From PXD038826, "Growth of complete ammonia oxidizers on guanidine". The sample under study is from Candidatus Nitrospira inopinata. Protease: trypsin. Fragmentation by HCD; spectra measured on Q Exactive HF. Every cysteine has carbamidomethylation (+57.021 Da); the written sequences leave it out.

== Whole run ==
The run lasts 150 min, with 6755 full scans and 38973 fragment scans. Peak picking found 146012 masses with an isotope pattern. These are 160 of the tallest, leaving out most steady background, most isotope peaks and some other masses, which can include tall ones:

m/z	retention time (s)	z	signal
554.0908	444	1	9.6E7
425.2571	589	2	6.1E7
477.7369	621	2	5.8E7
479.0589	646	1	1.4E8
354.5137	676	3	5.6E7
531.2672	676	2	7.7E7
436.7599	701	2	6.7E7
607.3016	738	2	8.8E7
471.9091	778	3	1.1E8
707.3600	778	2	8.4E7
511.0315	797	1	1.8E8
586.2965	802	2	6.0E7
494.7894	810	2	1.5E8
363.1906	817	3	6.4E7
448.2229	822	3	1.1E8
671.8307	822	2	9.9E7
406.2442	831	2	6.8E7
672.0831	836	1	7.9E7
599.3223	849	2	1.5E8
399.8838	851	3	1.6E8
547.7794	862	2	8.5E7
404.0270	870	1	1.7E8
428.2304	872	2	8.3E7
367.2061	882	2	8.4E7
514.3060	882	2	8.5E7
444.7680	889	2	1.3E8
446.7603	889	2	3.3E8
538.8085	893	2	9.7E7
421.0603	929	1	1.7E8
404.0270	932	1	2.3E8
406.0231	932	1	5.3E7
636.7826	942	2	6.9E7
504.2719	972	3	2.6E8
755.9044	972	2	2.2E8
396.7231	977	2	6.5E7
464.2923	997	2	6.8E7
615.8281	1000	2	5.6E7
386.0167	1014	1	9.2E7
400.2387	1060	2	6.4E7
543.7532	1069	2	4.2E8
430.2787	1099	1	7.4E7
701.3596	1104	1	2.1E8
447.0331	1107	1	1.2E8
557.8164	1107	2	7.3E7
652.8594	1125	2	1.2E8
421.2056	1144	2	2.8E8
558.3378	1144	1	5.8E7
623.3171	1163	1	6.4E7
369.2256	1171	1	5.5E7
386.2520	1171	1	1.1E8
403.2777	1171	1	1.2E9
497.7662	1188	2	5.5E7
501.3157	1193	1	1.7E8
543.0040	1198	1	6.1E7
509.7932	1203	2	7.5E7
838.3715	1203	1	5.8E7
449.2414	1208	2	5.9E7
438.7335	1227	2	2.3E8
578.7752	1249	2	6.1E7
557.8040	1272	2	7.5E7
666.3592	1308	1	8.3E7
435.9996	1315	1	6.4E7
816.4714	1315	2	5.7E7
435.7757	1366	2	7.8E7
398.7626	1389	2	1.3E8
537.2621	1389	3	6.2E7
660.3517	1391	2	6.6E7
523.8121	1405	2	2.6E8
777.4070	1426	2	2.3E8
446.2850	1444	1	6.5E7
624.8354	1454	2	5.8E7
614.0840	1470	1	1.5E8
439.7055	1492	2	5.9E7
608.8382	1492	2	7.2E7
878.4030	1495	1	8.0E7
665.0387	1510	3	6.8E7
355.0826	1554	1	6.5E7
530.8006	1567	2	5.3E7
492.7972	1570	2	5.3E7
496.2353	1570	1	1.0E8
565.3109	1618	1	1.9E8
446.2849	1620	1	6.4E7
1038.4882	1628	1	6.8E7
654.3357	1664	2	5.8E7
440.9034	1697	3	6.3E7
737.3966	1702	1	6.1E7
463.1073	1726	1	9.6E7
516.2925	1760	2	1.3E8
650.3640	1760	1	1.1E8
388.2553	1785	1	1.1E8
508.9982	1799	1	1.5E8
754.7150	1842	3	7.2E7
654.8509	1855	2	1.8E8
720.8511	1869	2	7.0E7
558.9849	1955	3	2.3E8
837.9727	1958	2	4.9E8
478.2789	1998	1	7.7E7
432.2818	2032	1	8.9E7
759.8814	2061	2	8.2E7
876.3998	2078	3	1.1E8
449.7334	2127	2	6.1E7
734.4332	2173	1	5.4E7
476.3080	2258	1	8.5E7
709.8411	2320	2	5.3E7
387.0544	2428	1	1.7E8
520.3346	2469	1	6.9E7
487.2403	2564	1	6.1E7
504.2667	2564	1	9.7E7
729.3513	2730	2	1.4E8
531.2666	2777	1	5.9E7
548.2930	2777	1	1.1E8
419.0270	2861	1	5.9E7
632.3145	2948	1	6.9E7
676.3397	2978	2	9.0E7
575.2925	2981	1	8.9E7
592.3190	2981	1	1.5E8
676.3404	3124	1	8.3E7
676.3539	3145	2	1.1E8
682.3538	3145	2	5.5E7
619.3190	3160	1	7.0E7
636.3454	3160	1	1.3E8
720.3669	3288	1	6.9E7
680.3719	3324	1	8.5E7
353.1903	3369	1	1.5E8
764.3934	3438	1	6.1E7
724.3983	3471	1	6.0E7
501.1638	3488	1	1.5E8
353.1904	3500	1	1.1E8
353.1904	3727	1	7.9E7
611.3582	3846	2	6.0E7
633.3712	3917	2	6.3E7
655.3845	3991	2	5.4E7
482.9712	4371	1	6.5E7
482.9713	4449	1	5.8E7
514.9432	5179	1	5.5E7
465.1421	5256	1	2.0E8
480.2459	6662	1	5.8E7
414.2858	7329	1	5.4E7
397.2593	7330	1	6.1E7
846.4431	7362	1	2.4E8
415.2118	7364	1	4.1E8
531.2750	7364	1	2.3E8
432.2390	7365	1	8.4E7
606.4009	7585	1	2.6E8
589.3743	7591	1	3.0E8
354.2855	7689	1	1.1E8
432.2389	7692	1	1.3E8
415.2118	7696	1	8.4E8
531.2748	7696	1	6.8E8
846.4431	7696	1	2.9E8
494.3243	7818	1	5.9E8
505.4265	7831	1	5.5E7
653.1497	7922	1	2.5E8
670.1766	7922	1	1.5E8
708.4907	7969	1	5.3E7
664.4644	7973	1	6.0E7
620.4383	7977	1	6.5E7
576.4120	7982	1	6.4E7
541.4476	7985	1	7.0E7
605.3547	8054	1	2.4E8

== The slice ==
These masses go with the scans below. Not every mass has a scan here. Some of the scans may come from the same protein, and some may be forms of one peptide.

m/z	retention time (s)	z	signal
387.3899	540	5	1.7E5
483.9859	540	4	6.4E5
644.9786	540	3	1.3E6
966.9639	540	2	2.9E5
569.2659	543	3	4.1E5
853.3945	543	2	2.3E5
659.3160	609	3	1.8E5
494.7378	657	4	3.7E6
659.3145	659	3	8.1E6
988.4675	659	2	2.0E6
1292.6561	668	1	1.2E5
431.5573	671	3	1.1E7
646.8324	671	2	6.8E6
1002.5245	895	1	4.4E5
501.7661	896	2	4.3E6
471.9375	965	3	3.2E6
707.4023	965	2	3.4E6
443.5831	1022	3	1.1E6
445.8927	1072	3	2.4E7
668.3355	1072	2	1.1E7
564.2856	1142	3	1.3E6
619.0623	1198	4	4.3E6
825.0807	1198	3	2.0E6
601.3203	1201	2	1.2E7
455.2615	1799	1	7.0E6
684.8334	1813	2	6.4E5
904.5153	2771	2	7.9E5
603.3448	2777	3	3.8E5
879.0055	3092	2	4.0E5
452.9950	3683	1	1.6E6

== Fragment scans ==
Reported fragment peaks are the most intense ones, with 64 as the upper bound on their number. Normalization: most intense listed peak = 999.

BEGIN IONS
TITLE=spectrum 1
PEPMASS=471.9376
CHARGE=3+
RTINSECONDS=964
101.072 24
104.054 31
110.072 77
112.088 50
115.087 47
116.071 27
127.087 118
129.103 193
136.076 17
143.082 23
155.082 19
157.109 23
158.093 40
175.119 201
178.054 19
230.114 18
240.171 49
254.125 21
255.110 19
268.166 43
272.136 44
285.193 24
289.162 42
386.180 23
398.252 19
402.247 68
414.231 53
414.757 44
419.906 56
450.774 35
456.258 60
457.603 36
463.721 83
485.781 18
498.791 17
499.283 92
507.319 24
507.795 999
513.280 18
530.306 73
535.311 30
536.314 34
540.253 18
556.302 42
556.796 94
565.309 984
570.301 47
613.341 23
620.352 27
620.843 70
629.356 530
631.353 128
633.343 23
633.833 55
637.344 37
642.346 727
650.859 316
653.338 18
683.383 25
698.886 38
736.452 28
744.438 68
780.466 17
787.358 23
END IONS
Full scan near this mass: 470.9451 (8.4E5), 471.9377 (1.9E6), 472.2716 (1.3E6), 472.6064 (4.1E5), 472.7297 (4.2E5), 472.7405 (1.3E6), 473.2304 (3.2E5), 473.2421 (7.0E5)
Putative peptide: IK(carb)DNRITQINR [75%] or (carb)-IKDNRITQINR [15%]
Explained peaks, assuming the first:
507.795,y8^2
565.309,y9^2
642.346,y10-NH3^2
650.859,y10^2
175.119,y1
631.353,y5
556.796,y9-NH3^2
499.283,y8-NH3^2
530.306,y4
744.438,y6
402.247,y3
112.088,R-NH3 immonium
272.136,y2-NH3
268.166,b2-NH3
289.162,y2
556.302,y9-H2O^2
158.093,y1-NH3
450.774,y7^2
101.072,Q immonium
285.193,b2
157.109,y1-H2O
386.180,internal DNR
613.341,y5-H2O
513.280,y4-NH3
230.114,internal TQ
653.338,b5-NH3
498.791,y8-H2O^2

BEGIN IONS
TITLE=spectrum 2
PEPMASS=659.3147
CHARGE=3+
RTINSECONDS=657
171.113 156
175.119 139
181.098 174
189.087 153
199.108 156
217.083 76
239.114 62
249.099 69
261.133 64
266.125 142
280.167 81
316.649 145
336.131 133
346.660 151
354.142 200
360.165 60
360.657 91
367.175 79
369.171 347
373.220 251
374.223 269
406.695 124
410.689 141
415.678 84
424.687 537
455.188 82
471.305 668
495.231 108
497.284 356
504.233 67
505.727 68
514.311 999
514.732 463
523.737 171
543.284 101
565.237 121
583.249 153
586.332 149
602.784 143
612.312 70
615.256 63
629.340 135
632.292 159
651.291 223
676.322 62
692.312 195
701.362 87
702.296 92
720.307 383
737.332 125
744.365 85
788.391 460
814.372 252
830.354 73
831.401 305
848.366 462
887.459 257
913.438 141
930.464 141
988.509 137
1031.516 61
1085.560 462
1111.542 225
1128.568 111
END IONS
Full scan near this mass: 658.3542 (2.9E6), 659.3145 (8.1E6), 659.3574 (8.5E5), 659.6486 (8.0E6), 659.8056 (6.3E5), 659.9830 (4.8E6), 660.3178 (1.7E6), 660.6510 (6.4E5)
Putative peptide: SEHTQHQPTVSDDPK(carb)AR [90%]
Explained peaks:
514.311,y4
424.687,b7^2
514.732,b9-H2O^2
848.366,b7
720.307,b6
497.284,y4-NH3
831.401,y7
814.372,y7-NH3
1111.542,y10-NH3
354.142,b3
692.312,a6
181.098,internal PT-H2O
523.737,b9^2
199.108,internal PT
171.113,internal PT-CO
583.249,b5
189.087,a2
266.125,internal QH
913.438,y8-NH3
930.464,y8
175.119,y1
629.340,y5
336.131,b3-H2O
565.237,b5-H2O
1128.568,y10
495.231,internal TQHQ
702.296,b6-H2O
360.657,b6^2
744.365,y6
415.678,b7-H2O^2
455.188,b4
367.175,internal HTQ
217.083,b2
830.354,b7-H2O
612.312,y5-NH3
504.233,internal HTQH
239.114,internal HT
1031.516,y9

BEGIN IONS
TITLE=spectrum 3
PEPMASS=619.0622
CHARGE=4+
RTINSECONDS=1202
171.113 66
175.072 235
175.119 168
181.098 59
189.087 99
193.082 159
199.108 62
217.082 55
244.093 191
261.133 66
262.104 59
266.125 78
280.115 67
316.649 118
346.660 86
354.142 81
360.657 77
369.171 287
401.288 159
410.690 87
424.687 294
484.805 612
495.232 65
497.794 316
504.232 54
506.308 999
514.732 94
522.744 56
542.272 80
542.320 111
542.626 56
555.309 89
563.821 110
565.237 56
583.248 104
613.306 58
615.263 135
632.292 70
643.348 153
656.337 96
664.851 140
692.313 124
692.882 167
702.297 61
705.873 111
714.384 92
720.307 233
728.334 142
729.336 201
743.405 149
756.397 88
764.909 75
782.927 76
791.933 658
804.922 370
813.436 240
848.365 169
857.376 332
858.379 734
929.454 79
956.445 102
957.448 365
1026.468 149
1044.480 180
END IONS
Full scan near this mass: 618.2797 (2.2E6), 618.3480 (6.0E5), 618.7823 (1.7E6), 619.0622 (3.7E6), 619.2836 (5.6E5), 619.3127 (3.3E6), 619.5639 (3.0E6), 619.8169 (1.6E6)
Compared with scan 2, the neutral mass is about 497.30 Da heavier. The peaks in common include that scan's b2, b3, b5, b6, b6^2, b7, b7^2 and y1.
Putative peptide: SEHTQHQPTVSDDPK(carb)ARDLLR [80%] or something else [20%]
Explained peaks:
506.308,y8^2
804.922,y14-NH3^2
857.376,b15-NH3^2
497.794,y8-NH3^2
424.687,b7^2
813.436,y14^2
720.307,b6
848.365,b7
175.119,y1
401.288,y3
664.851,y11^2
615.263,internal PTVSDD
692.313,a6
705.873,y12-NH3^2
563.821,y9^2
583.248,b5
189.087,a2
656.337,y11-NH3^2
514.732,b9-H2O^2
714.384,y12^2
555.309,y9-NH3^2
756.397,y13-NH3^2
354.142,b3
266.125,internal QH
360.657,b6^2
764.909,y13^2
171.113,internal PT-CO
495.232,internal TQHQ
199.108,internal PT
702.297,b6-H2O
181.098,internal PT-H2O
542.626,y14^3
565.237,b5-H2O
217.082,b2
504.232,internal HTQH

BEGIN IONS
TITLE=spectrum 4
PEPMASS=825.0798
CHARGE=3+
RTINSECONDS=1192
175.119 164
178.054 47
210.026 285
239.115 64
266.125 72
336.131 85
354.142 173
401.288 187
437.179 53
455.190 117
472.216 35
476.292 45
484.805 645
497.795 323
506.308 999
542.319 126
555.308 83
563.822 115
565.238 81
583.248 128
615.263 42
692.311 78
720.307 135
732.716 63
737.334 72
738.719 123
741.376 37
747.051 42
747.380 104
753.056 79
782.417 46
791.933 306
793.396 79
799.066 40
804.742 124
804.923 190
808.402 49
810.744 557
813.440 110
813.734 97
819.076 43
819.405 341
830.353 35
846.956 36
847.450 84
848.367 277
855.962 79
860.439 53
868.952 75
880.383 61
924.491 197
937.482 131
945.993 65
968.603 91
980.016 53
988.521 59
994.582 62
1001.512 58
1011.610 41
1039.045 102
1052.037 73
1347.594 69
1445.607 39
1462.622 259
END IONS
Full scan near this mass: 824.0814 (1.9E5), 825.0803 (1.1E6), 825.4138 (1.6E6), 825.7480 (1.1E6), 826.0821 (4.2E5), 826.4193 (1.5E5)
Putative peptide: SEHTQHQPTVSDDPK(carb)ARDLLR [35%] or something else [65%]
Explained peaks:
506.308,y8^2
819.405,precursor-NH3^3
497.795,y8-NH3^2
848.367,b7
1462.622,b13
804.923,y14-NH3^2
401.288,y3
354.142,b3
175.119,y1
720.307,b6
937.482,y16-NH3^2
583.248,b5
455.190,b4
563.822,y9^2
813.440,y14^2
336.131,b3-H2O
555.308,y9-NH3^2
565.238,b5-H2O
753.056,y19^3
692.311,a6
868.952,y15-NH3^2
1052.037,y18-NH3^2
266.125,internal QH
1347.594,b12
945.993,y16^2
239.115,internal HT
994.582,y8-NH3
1001.512,y17-NH3^2
437.179,b4-H2O
819.076,precursor-H2O^3
615.263,internal PTVSDD
1011.610,y8
1445.607,b13-NH3
830.353,b7-H2O

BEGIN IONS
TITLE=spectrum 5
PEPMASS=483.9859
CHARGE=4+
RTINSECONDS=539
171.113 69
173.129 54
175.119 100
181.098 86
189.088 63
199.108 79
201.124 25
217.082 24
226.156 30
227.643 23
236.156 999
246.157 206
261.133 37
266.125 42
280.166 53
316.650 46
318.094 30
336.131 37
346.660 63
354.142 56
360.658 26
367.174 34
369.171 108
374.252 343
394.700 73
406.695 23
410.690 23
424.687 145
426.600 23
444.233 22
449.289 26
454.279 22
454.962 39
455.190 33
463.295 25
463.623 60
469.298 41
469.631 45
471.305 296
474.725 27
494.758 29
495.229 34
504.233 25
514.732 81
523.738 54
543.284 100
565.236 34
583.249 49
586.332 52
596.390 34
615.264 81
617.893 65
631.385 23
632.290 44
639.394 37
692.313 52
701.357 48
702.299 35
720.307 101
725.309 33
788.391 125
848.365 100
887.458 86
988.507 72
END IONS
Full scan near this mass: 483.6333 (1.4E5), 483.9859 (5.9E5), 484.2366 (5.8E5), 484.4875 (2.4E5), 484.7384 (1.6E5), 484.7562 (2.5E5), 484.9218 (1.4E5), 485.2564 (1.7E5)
Against scan 2, this peptide measures about 43.01 Da lighter. Recurring here: that scan's b4, b5, b6, b6^2, b7, b7^2, b9^2 and y1. Shifted by that mass: that scan's y4 to 471.305, y5 to 586.332, y6 to 701.357, y7 to 788.391, y8 to 887.458.
Putative peptide: SEHTQHQPTVSDDPKAR [99%]
Explained peaks:
236.156,y4^2
374.252,y3
471.305,y4
246.157,y2
424.687,b7^2
788.391,y7
720.307,b6
543.284,y10^2
175.119,y1
848.365,b7
887.458,y8
181.098,internal PT-H2O
615.264,internal PTVSDD
514.732,b9-H2O^2
199.108,internal PT
394.700,y7^2
988.507,y9
171.113,internal PT-CO
189.088,a2
354.142,b3
523.738,b9^2
173.129,internal TV-CO
586.332,y5
692.313,a6
583.249,b5
701.357,y6
266.125,internal QH
336.131,b3-H2O
702.299,b6-H2O
495.229,internal TQHQ
565.236,b5-H2O
367.174,internal HTQ
455.190,b4
226.156,internal PK
318.094,internal SDD
494.758,y9^2
360.658,b6^2
201.124,internal TV
504.233,internal HTQH
217.082,b2
227.643,y4-NH3^2
444.233,y8^2
454.279,y4-NH3

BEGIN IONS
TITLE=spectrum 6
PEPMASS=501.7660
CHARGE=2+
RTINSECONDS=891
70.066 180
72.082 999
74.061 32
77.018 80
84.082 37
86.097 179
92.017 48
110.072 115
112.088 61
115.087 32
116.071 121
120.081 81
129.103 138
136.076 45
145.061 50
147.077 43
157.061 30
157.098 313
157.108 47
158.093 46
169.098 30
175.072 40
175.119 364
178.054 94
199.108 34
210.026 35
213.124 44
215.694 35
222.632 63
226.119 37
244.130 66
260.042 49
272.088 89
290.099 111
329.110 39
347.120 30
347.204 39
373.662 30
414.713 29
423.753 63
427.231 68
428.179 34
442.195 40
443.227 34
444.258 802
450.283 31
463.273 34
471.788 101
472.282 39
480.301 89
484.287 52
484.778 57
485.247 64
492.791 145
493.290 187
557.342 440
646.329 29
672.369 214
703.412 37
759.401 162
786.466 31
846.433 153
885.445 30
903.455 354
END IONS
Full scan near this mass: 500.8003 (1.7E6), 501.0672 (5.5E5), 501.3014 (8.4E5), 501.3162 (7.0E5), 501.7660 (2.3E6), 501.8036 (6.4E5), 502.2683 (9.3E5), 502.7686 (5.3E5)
Putative peptide: VGSSDLPATR [99%]
Explained peaks:
72.082,V immonium
444.258,y4
557.342,y5
175.119,y1
903.455,y9
157.098,b2
672.369,y6
70.066,P immonium
86.097,L/I immonium
759.401,y7
846.433,y8
129.103,a2
290.099,internal SSD
272.088,internal SSD-H2O
427.231,y4-NH3
244.130,b3
112.088,R-NH3 immonium
145.061,internal GS
157.108,y1-H2O
158.093,y1-NH3
147.077,internal SS-CO
175.072,internal SS
347.204,y3
226.119,b3-H2O
443.227,y9-H2O^2
428.179,b5-H2O
74.061,T immonium
169.098,internal PA
885.445,y9-H2O
157.061,internal SS-H2O
347.120,internal GSSD
414.713,y8-H2O^2

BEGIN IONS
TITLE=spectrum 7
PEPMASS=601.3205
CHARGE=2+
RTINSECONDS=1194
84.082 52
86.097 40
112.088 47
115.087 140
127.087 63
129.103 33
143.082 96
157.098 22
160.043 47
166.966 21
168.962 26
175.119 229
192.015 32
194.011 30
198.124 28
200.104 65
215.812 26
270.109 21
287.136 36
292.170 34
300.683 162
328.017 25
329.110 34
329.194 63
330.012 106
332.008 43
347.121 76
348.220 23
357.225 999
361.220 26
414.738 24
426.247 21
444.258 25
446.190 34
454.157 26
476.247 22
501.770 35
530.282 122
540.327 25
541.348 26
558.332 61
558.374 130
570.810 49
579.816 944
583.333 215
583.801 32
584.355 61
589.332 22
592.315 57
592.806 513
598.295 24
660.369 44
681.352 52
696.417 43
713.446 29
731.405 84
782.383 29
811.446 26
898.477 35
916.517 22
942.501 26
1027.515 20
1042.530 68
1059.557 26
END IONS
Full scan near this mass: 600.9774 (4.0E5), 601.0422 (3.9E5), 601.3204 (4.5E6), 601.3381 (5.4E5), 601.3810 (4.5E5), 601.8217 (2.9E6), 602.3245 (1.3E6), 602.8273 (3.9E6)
Putative peptide: (carb)-VGSSDLPATRR [90%]
Explained peaks:
357.225,y6^2
592.806,precursor-NH3^2
175.119,y1
583.333,y5-NH3
300.683,y5^2
115.087,a1
530.282,y10^2
143.082,b1
347.121,internal GSSD
1042.530,y10-NH3
200.104,b2
329.194,internal ATR
592.315,precursor-H2O^2
112.088,R-NH3 immonium
696.417,y6-NH3
86.097,L/I immonium
287.136,b3
898.477,y8-NH3
501.770,y9^2
292.170,y5-NH3^2
713.446,y6
1059.557,y10
811.446,y7-NH3
414.738,y7^2
348.220,y6-H2O^2
426.247,internal PATR
1027.515,b10

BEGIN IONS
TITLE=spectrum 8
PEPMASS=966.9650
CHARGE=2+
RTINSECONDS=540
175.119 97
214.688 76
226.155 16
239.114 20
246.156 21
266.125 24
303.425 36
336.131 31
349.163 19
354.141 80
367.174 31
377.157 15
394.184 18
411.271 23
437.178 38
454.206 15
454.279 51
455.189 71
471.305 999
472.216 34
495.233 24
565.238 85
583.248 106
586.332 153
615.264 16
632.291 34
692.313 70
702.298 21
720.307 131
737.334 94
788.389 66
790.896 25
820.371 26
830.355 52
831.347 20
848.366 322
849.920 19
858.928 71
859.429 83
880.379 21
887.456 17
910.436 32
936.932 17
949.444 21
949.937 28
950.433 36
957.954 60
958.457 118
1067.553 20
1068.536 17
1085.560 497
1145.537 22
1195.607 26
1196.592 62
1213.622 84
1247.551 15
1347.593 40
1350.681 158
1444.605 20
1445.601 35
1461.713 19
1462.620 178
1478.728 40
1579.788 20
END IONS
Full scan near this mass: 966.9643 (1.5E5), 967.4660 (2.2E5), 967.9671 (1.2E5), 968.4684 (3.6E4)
The same neutral mass as scan 5, in a different charge state and at about the same time. Recurring here: scan 5's b6, b7, y1, y2, y4, y5, y7 and y8.
Putative peptide: SEHTQHQPTVSDDPKAR [99%]
Explained peaks:
471.305,y4
1085.560,y10
848.366,b7
1462.620,b13
1350.681,y12
586.332,y5
720.307,b6
958.457,precursor-NH3^2
583.248,b5
175.119,y1
565.238,b5-H2O
1213.622,y11
859.429,y15^2 isotope
354.141,b3
858.928,y15^2
455.189,b4
692.313,a6
788.389,y7
1196.592,y11-NH3
957.954,precursor-H2O^2
830.355,b7-H2O
454.279,y4-NH3
1347.593,b12
1478.728,y13
437.178,b4-H2O
1445.601,b13-NH3
336.131,b3-H2O
367.174,internal HTQ
820.371,a7
1195.607,y11-H2O
495.233,internal TQHQ
266.125,internal QH
1145.537,b10
702.298,b6-H2O
246.156,y2
239.114,internal HT
831.347,b7-NH3
1444.605,b13-H2O
1067.553,y10-H2O
1579.788,y14
1461.713,y13-NH3
349.163,internal HTQ-H2O
849.920,y15-H2O^2
394.184,internal QHQ
1068.536,y10-NH3
887.456,y8
615.264,internal PTVSDD
226.155,internal PK

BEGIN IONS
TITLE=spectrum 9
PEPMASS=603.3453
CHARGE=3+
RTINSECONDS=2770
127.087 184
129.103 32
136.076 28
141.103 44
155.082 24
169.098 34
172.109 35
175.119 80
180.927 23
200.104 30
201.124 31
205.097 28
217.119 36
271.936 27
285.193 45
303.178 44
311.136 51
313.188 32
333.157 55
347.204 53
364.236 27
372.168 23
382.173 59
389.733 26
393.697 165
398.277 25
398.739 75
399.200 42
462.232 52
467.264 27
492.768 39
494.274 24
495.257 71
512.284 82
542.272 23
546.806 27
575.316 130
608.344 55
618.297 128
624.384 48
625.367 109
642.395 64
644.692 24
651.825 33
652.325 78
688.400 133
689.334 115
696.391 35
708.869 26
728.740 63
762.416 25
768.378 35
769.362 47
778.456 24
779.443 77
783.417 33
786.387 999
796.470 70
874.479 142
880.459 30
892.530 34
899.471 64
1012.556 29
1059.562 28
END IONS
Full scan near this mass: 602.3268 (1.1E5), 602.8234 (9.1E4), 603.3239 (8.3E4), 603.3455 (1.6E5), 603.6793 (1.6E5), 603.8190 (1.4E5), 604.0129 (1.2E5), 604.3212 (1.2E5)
Putative peptide: QAQAILK(carb)LLPAGNSQGR [90%]
Explained peaks:
786.387,y8
393.697,y8^2
618.297,y6
689.334,y7
625.367,b6
512.284,b5
175.119,y1
779.443,b7-NH3
398.739,b7^2
495.257,b5-NH3
796.470,b7
899.471,y9
382.173,b4-NH3
608.344,b6-NH3
311.136,b3-NH3
624.384,b12^2
769.362,y8-NH3
285.193,internal LK(carb)
141.103,internal PA-CO
399.200,b4
172.109,a2
768.378,y8-H2O
169.098,internal PA
892.530,b8-NH3
313.188,internal QAI
200.104,b2
1012.556,y10
389.733,b7-H2O^2
398.277,internal ILK(carb)
778.456,b7-H2O
494.274,b5-H2O

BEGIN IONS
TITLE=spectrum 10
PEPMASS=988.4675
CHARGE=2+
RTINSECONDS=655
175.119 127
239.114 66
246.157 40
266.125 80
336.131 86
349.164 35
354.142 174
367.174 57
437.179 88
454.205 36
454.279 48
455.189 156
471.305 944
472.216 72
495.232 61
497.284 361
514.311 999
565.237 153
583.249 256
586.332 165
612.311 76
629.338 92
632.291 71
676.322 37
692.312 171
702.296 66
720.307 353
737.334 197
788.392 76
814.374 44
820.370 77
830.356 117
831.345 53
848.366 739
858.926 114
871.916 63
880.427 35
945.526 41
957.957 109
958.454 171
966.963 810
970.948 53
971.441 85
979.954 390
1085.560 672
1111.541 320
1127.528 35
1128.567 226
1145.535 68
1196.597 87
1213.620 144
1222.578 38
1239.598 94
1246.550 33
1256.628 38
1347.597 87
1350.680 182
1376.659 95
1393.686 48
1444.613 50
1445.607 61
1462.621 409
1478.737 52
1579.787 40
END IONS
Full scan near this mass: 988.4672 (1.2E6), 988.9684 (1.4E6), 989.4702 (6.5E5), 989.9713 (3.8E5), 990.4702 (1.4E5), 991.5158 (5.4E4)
Same neutral mass as scan 2, at another charge and at about the same time. The peaks in common include scan 2's b4, b5, b6, b7, y1, y4, y5 and y10.
Putative peptide: SEHTQHQPTVSDDPK(carb)AR [85%] or something else [15%]
Explained peaks:
514.311,y4
848.366,b7
1462.621,b13
979.954,precursor-NH3^2
497.284,y4-NH3
720.307,b6
1111.541,y10-NH3
583.249,b5
1128.567,y10
354.142,b3
692.312,a6
455.189,b4
565.237,b5-H2O
175.119,y1
830.356,b7-H2O
1376.659,y12-NH3
1239.598,y11-NH3
629.338,y5
437.179,b4-H2O
1347.597,b12
336.131,b3-H2O
266.125,internal QH
820.370,a7
612.311,y5-NH3
1145.535,b10
702.296,b6-H2O
239.114,internal HT
871.916,y15-NH3^2
495.232,internal TQHQ
1445.607,b13-NH3
367.174,internal HTQ
831.345,b7-NH3
1444.613,b13-H2O
1393.686,y12
814.374,y7-NH3
246.157,y2
1256.628,y11
349.164,internal HTQ-H2O
1127.528,b10-H2O
880.427,y15^2

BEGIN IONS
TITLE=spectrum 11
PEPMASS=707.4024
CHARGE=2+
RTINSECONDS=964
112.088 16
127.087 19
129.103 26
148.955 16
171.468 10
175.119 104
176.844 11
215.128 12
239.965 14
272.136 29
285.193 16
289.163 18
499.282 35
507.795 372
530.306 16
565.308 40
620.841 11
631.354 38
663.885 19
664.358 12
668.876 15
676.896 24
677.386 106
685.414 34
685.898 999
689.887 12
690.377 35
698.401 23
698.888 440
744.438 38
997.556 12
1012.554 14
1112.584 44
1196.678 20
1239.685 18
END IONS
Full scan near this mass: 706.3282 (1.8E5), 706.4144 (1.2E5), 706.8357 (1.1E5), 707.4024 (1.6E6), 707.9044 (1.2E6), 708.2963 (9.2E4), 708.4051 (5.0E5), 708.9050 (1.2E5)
Putative peptide: IK(carb)DNRITQINR [45%] or (carb)-IKDNRITQINR [45%]
Explained peaks, assuming the first:
698.888,precursor-NH3^2
507.795,y8^2
175.119,y1
1112.584,y9-NH3
565.308,y9^2
744.438,y6
631.354,y5
499.282,y8-NH3^2
272.136,y2-NH3
698.401,precursor-H2O^2
289.163,y2
1239.685,b10
285.193,b2
112.088,R-NH3 immonium
530.306,y4
1012.554,b8
997.556,y8-NH3

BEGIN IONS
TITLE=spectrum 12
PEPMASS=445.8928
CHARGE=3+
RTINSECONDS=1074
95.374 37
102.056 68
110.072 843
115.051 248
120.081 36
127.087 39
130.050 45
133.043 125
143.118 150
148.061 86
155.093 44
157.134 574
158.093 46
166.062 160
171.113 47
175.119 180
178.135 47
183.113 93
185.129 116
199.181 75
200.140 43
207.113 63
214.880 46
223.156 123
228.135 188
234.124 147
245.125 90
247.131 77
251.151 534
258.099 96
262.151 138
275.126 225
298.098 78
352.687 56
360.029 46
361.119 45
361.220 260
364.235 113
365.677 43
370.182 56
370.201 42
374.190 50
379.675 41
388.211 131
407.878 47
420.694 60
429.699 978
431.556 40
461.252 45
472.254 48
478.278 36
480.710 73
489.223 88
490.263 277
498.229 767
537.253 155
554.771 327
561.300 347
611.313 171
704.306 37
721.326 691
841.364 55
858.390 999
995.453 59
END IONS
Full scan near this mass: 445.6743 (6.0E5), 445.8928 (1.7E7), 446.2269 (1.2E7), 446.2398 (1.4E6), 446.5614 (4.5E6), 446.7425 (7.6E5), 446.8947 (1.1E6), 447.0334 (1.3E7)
Putative peptide: (carb)-AILHHCAEVSR [85%] or something else [15%]
Explained peaks:
858.390,y7
429.699,y7^2
110.072,H immonium
498.229,y8^2
721.326,y6
251.151,internal LH
561.300,y5
554.771,y9^2
490.263,y4
361.220,y3
115.051,b1
275.126,internal HH
228.135,b2
175.119,y1
611.313,y10^2
262.151,y2
388.211,internal LHH
133.043,C(cam) immonium
223.156,internal LH-CO
364.235,internal ILH
245.125,y2-NH3
489.223,y8-H2O^2
298.098,internal HC
247.131,internal HH-CO
102.056,E immonium
420.694,y7-H2O^2
995.453,y8
370.182,y9^3
841.364,y7-NH3
472.254,y4-H2O
407.878,y10^3
158.093,y1-NH3
361.119,internal CAE
200.140,a2
704.306,y6-NH3
478.278,b4

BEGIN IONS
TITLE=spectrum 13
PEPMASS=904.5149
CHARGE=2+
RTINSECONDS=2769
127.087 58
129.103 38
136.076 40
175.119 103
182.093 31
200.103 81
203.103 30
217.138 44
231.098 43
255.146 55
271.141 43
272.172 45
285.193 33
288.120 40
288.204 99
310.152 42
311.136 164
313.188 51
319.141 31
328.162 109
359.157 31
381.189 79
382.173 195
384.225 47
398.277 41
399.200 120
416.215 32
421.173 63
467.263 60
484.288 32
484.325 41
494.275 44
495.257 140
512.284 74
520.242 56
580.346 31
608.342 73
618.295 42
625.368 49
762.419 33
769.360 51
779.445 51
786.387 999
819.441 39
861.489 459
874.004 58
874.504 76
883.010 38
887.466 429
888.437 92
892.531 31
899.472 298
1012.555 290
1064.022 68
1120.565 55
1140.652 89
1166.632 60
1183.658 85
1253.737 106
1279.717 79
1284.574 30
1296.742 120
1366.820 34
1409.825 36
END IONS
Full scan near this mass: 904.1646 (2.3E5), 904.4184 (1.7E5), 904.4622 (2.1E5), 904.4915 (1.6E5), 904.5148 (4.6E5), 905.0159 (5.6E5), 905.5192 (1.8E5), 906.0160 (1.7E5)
The same neutral mass as scan 9, in a different charge state and at about the same time. Recurring here: that scan's b4, b5, b6, y1, y6, y8, y9 and y10.
Putative peptide: QAQAILK(carb)LLPAGNSQGR [90%]
Explained peaks:
786.387,y8
899.472,y9
1012.555,y10
382.173,b4-NH3
311.136,b3-NH3
495.257,b5-NH3
1296.742,y12
399.200,b4
328.162,b3
175.119,y1
1183.658,y11
200.103,b2
1279.717,y12-NH3
381.189,b4-H2O
512.284,b5
608.342,b6-NH3
1166.632,y11-NH3
769.360,y8-NH3
779.445,b7-NH3
313.188,internal QAI
625.368,b6
384.225,internal AQAI
494.275,b5-H2O
271.141,internal AQA
618.295,y6
310.152,b3-H2O
398.277,internal ILK(carb)
1409.825,y13
285.193,internal LK(carb)
484.288,a5
182.093,b2-H2O
892.531,b8-NH3

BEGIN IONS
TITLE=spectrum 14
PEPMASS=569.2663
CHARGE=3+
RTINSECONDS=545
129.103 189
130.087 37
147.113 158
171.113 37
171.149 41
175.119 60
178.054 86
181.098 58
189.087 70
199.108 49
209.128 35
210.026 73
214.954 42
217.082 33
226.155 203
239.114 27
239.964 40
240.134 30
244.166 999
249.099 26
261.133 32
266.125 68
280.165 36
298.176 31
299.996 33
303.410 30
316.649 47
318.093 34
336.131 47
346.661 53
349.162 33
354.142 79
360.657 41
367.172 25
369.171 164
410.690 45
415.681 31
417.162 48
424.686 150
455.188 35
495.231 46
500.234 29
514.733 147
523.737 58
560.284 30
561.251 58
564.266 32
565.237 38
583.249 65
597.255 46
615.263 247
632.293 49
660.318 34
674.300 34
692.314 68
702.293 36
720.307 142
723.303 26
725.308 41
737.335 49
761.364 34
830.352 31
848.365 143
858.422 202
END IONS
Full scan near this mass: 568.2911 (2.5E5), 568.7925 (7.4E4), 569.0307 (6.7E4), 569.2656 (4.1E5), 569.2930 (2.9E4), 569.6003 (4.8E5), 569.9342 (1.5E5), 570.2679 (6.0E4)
Relative to scan 5, the neutral mass is about 227.14 Da lighter. The peaks in common include that scan's b3, b4, b5, b6, b6^2, b7, b7^2 and b9^2. Moved by the same mass: that scan's y3 to 147.113 (y1 here), y4 to 244.166 (y2 here), y7 to 561.251 (y5 here), y8 to 660.318 (y6 here), y9 to 761.364 (y7 here).
Putative peptide: SEHTQHQPTVSDDPK [99%]
Explained peaks:
244.166,y2
615.263,internal PTVSDD
226.155,y2-H2O
858.422,y8
129.103,y1-H2O
147.113,y1
424.686,b7^2
514.733,b9-H2O^2
848.365,b7
720.307,b6
354.142,b3
189.087,a2
266.125,internal QH
692.314,a6
583.249,b5
523.737,b9^2
181.098,internal PT-H2O
561.251,y5
199.108,internal PT
417.162,internal VSDD
336.131,b3-H2O
495.231,internal TQHQ
360.657,b6^2
565.237,b5-H2O
130.087,y1-NH3
171.113,internal PT-CO
280.165,internal PTV-H2O
702.293,b6-H2O
455.188,b4
660.318,y6
318.093,internal SDD
674.300,b12^2
761.364,y7
217.082,b2
349.162,internal HTQ-H2O
564.266,b10-H2O^2
830.352,b7-H2O
415.681,b7-H2O^2
298.176,internal PTV
500.234,internal PTVSD
239.114,internal HT
723.303,b13-NH3^2
367.172,internal HTQ

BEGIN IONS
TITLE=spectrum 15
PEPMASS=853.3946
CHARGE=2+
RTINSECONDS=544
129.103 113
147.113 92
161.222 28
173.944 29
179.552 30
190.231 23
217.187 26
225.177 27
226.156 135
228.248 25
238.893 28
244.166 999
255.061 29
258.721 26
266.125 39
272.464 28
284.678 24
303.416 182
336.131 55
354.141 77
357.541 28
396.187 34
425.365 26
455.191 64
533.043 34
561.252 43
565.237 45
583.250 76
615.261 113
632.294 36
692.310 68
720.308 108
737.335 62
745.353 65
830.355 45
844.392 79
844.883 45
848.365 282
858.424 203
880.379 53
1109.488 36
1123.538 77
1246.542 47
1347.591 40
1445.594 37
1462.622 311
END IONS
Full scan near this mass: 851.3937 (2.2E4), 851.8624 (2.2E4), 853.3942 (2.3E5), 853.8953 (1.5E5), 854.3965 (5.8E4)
Same neutral mass as scan 14, in a different charge state and at about the same time. The peaks in common include scan 14's b4, b5, b6, b7, y1, y2, y5 and y8.
Putative peptide: SEHTQHQPTVSDDPK [99%]
Explained peaks:
244.166,y2
1462.622,b13
848.365,b7
858.424,y8
226.156,y2-H2O
129.103,y1-H2O
615.261,internal PTVSDD
720.308,b6
147.113,y1
844.392,precursor-H2O^2
354.141,b3
1123.538,y10
583.250,b5
692.310,a6
745.353,y13^2
455.191,b4
336.131,b3-H2O
844.883,precursor-NH3^2
565.237,b5-H2O
830.355,b7-H2O
561.252,y5
1347.591,b12
266.125,internal QH
1445.594,b13-NH3

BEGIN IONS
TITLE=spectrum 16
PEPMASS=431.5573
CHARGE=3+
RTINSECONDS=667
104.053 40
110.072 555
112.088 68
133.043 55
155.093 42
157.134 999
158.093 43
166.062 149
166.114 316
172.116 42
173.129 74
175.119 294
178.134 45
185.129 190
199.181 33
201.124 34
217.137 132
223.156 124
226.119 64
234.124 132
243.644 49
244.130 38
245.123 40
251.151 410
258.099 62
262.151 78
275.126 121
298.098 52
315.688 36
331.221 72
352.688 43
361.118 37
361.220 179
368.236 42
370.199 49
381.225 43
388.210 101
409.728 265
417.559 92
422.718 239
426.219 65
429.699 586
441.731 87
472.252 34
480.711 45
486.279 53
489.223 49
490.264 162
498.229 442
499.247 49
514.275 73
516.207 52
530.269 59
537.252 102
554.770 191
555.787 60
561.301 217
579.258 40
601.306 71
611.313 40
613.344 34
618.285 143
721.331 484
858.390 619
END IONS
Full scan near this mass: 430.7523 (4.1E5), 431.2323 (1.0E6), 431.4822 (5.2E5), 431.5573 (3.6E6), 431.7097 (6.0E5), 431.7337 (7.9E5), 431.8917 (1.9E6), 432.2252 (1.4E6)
Relative to scan 12, this peptide measures about 43.01 Da lighter. Recurring here: that scan's y4, y5, y6, y7, y7^2, y8^2, y9^2 and y10^2. Shifted by that mass: that scan's b2 to 185.129.
Putative peptide: AILHHCAEVSR [99%]
Explained peaks:
157.134,a2
858.390,y7
429.699,y7^2
110.072,H immonium
721.331,y6
498.229,y8^2
251.151,internal LH
175.119,y1
561.301,y5
554.770,y9^2
185.129,b2
361.220,y3
490.264,y4
223.156,internal LH-CO
275.126,internal HH
388.210,internal LHH
262.151,y2
112.088,R-NH3 immonium
133.043,C(cam) immonium
298.098,internal HC
489.223,y8-H2O^2
158.093,y1-NH3
611.313,y10^2
245.123,y2-NH3
361.118,internal CAE
472.252,y4-H2O

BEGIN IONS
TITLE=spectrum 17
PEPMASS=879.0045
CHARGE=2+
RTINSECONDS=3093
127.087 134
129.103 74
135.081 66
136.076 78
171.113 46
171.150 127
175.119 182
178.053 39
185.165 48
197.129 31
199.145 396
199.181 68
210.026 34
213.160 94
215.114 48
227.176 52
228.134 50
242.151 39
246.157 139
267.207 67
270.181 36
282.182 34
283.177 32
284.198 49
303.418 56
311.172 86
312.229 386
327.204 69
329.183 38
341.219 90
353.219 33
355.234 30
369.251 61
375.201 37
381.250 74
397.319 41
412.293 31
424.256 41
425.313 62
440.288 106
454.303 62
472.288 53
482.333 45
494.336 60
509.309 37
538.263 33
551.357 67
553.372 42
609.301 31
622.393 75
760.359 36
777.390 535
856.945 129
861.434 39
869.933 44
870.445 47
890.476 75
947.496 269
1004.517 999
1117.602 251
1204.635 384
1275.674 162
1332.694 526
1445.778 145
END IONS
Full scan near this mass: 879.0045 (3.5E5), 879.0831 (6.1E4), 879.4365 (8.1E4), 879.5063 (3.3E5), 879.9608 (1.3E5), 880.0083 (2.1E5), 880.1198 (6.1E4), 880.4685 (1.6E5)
Putative peptide: VVIIGASIGGLPAAYEAR [99%]
Explained peaks:
1004.517,y10
777.390,y7
1332.694,y14
199.145,b2
312.229,b3
1204.635,y12
947.496,y9
1117.602,y11
175.119,y1
1275.674,y13
1445.778,y15
246.157,y2
171.150,a2
213.160,internal VI
341.219,internal IGGL
136.076,Y immonium
890.476,y8
622.393,b7-H2O
199.181,internal II-CO
425.313,b4
227.176,internal II
228.134,internal IGG
284.198,internal IIG
185.165,internal VI-CO
171.113,internal IG
482.333,b5
553.372,b6
397.319,a4
242.151,internal IGA
329.183,internal IGAS
375.201,y3
760.359,y7-NH3
282.182,internal LPA
538.263,y4
353.219,internal LPAA
609.301,y5
355.234,internal IIGA

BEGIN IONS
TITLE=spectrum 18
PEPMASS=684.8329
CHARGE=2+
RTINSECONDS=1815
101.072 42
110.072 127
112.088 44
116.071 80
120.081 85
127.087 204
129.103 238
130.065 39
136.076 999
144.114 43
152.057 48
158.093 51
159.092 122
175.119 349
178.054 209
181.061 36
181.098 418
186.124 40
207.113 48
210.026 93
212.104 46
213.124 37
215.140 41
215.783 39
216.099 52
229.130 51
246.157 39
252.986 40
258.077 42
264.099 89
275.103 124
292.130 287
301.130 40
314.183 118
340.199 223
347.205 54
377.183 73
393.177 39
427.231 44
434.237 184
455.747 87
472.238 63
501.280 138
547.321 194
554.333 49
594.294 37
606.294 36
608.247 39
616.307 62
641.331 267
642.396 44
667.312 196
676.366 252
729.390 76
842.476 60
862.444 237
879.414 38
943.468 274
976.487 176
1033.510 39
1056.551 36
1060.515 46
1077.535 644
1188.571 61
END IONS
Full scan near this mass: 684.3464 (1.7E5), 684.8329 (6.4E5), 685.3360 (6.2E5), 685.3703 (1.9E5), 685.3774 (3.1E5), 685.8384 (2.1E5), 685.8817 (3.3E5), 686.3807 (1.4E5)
Putative peptide: YQTNWELSTAR [99%]
Explained peaks:
136.076,Y immonium
1077.535,y9
175.119,y1
292.130,b2
676.366,y6
862.444,y7
547.321,y5
434.237,y4
976.487,y8
275.103,b2-NH3
159.092,W immonium
1188.571,y10-NH3
347.205,y3
216.099,internal TN
158.093,y1-NH3
229.130,y2-NH3
1060.515,y9-NH3
112.088,R-NH3 immonium
101.072,Q immonium
301.130,internal NW
393.177,b3
246.157,y2
594.294,y10-H2O^2

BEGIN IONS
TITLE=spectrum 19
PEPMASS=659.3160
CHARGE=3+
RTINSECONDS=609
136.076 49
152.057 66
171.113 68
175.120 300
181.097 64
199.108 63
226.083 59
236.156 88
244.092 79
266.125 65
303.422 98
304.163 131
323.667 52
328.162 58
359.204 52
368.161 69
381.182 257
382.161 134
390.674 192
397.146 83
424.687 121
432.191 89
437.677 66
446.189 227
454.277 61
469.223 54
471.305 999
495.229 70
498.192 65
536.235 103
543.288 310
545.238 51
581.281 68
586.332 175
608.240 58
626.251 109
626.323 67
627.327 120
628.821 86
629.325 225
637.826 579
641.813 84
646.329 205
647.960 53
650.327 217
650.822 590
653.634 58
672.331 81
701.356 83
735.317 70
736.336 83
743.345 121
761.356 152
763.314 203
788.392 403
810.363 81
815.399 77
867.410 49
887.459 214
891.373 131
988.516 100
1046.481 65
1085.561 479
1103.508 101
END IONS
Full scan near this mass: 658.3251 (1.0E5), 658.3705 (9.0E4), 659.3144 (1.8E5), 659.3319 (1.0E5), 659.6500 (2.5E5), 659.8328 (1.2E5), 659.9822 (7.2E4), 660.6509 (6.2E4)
Compared with scan 8, this peptide measures about 43.01 Da heavier. The peaks in common include scan 8's y1, y4, y5, y7, y8 and y10. Shifted by that mass: scan 8's b3 to 397.146, b4 to 498.192, b5 to 626.251, b6 to 763.314, b7 to 891.373.
Putative peptide: (carb)-SEHTQHQPTVSDDPKAR [85%] or something else [15%]
Explained peaks:
471.305,y4
1085.561,y10
788.392,y7
543.288,y10^2
175.120,y1
446.189,b7^2
887.459,y8
763.314,b6
586.332,y5
382.161,b6^2
891.373,b7
626.251,b5
536.235,b9-H2O^2
988.516,y9
236.156,y4^2
701.356,y6
397.146,b3
495.229,internal TQHQ
735.317,a6
171.113,internal PT-CO
437.677,b7-NH3^2
266.125,internal QH
498.192,b4
181.097,internal PT-H2O
199.108,internal PT
454.277,y4-NH3
608.240,b5-H2O
653.634,precursor-NH3^3
545.238,b9^2

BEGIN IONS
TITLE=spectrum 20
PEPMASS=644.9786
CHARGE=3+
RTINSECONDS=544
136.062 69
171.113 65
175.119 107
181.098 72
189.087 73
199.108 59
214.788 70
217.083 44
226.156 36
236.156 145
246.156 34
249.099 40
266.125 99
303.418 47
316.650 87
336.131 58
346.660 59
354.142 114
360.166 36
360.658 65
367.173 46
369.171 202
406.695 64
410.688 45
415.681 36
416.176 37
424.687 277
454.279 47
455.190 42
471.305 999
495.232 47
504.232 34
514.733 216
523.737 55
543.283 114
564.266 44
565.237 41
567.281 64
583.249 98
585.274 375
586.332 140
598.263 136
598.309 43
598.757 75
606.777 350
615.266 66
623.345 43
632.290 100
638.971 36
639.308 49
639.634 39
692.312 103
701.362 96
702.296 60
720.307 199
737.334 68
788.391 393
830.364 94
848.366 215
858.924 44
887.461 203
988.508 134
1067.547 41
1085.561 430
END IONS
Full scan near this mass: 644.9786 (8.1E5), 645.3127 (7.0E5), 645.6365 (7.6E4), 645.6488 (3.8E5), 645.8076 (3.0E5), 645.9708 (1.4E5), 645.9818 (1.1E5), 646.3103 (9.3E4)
Same neutral mass as scan 5, in a different charge state and at about the same time. The peaks in common include scan 5's y4, y4^2, y5, y6, y7, y8, y9 and y10^2.
Putative peptide: SEHTQHQPTVSDDPKAR [99%]
Explained peaks:
471.305,y4
1085.561,y10
788.391,y7
424.687,b7^2
514.733,b9-H2O^2
848.366,b7
887.461,y8
720.307,b6
236.156,y4^2
586.332,y5
988.508,y9
354.142,b3
543.283,y10^2
175.119,y1
692.312,a6
266.125,internal QH
583.249,b5
701.362,y6
830.364,b7-H2O
189.087,a2
181.098,internal PT-H2O
615.266,internal PTVSDD
360.658,b6^2
171.113,internal PT-CO
702.296,b6-H2O
199.108,internal PT
336.131,b3-H2O
523.737,b9^2
639.308,precursor-NH3^3
495.232,internal TQHQ
454.279,y4-NH3
367.173,internal HTQ
217.083,b2
564.266,b10-H2O^2
858.924,y15^2
598.309,y11-H2O^2
455.190,b4
565.237,b5-H2O
1067.547,y10-H2O
416.176,b7-NH3^2
638.971,precursor-H2O^3
226.156,internal PK
415.681,b7-H2O^2
504.232,internal HTQH
246.156,y2

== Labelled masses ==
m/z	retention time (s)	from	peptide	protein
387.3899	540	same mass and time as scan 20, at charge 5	SEHTQHQPTVSDDPKAR	DUF3386 family protein (A0A0S4KXS5)
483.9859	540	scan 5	SEHTQHQPTVSDDPKAR	DUF3386 family protein (A0A0S4KXS5)
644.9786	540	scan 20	SEHTQHQPTVSDDPKAR	DUF3386 family protein (A0A0S4KXS5)
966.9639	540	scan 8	SEHTQHQPTVSDDPKAR	DUF3386 family protein (A0A0S4KXS5)
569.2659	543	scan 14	SEHTQHQPTVSDDPK	DUF3386 family protein (A0A0S4KXS5)
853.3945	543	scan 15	SEHTQHQPTVSDDPK	DUF3386 family protein (A0A0S4KXS5)
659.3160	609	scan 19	(carb)-SEHTQHQPTVSDDPKAR	DUF3386 family protein (A0A0S4KXS5)
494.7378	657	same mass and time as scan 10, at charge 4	SEHTQHQPTVSDDPK(carb)AR	DUF3386 family protein (A0A0S4KXS5)
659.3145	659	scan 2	SEHTQHQPTVSDDPK(carb)AR	DUF3386 family protein (A0A0S4KXS5)
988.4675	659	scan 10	SEHTQHQPTVSDDPK(carb)AR	DUF3386 family protein (A0A0S4KXS5)
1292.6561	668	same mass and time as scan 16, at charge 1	AILHHCAEVSR	Metal-binding protein SmbP (A0A0S4KTK0)
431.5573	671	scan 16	AILHHCAEVSR	Metal-binding protein SmbP (A0A0S4KTK0)
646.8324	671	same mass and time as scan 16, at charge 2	AILHHCAEVSR	Metal-binding protein SmbP (A0A0S4KTK0)
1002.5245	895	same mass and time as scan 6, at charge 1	VGSSDLPATR	DUF3386 family protein (A0A0S4KXS5)
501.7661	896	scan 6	VGSSDLPATR	DUF3386 family protein (A0A0S4KXS5)
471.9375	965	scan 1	IK(carb)DNRITQINR (site uncertain)	DUF3386 family protein (A0A0S4KXS5)
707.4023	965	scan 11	IK(carb)DNRITQINR (site uncertain)	DUF3386 family protein (A0A0S4KXS5)
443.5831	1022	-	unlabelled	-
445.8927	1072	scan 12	(carb)-AILHHCAEVSR	Metal-binding protein SmbP (A0A0S4KTK0)
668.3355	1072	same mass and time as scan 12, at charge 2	(carb)-AILHHCAEVSR	Metal-binding protein SmbP (A0A0S4KTK0)
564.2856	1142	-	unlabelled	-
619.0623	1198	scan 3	SEHTQHQPTVSDDPK(carb)ARDLLR (uncertain)	DUF3386 family protein (A0A0S4KXS5), if the peptide is right
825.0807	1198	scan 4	SEHTQHQPTVSDDPK(carb)ARDLLR (only a guess)	DUF3386 family protein (A0A0S4KXS5), if the peptide is right
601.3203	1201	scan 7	(carb)-VGSSDLPATRR	DUF3386 family protein (A0A0S4KXS5)
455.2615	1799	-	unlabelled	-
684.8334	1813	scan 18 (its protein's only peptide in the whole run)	YQTNWELSTAR	OmpA/MotB (Modular protein) (A0A0S4KQU6) (rests on one peptide)
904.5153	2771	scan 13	QAQAILK(carb)LLPAGNSQGR	Metal-binding protein SmbP (A0A0S4KTK0)
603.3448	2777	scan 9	QAQAILK(carb)LLPAGNSQGR	Metal-binding protein SmbP (A0A0S4KTK0)
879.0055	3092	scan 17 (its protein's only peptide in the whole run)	VVIIGASIGGLPAAYEAR	sqr (rests on one peptide)
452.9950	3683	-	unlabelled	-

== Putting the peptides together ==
- Scans 1, 2, 5, 6, 7, 8, 10, 11, 14, 15, 19 and 20: 5 peptides of DUF3386 family protein (NITINOP_3026, A0A0S4KXS5, Candidatus Nitrospira). These scans cover residues 2-18, 125-135 and 192-202 of its 224 residues. Scans 3 and 4 may belong here too.
- Scans 9, 12, 13 and 16: 2 peptides of Metal-binding protein SmbP (NITINOP_0725, A0A0S4KTK0, Candidatus Nitrospira). These scans cover residues 59-86 of its 140 residues.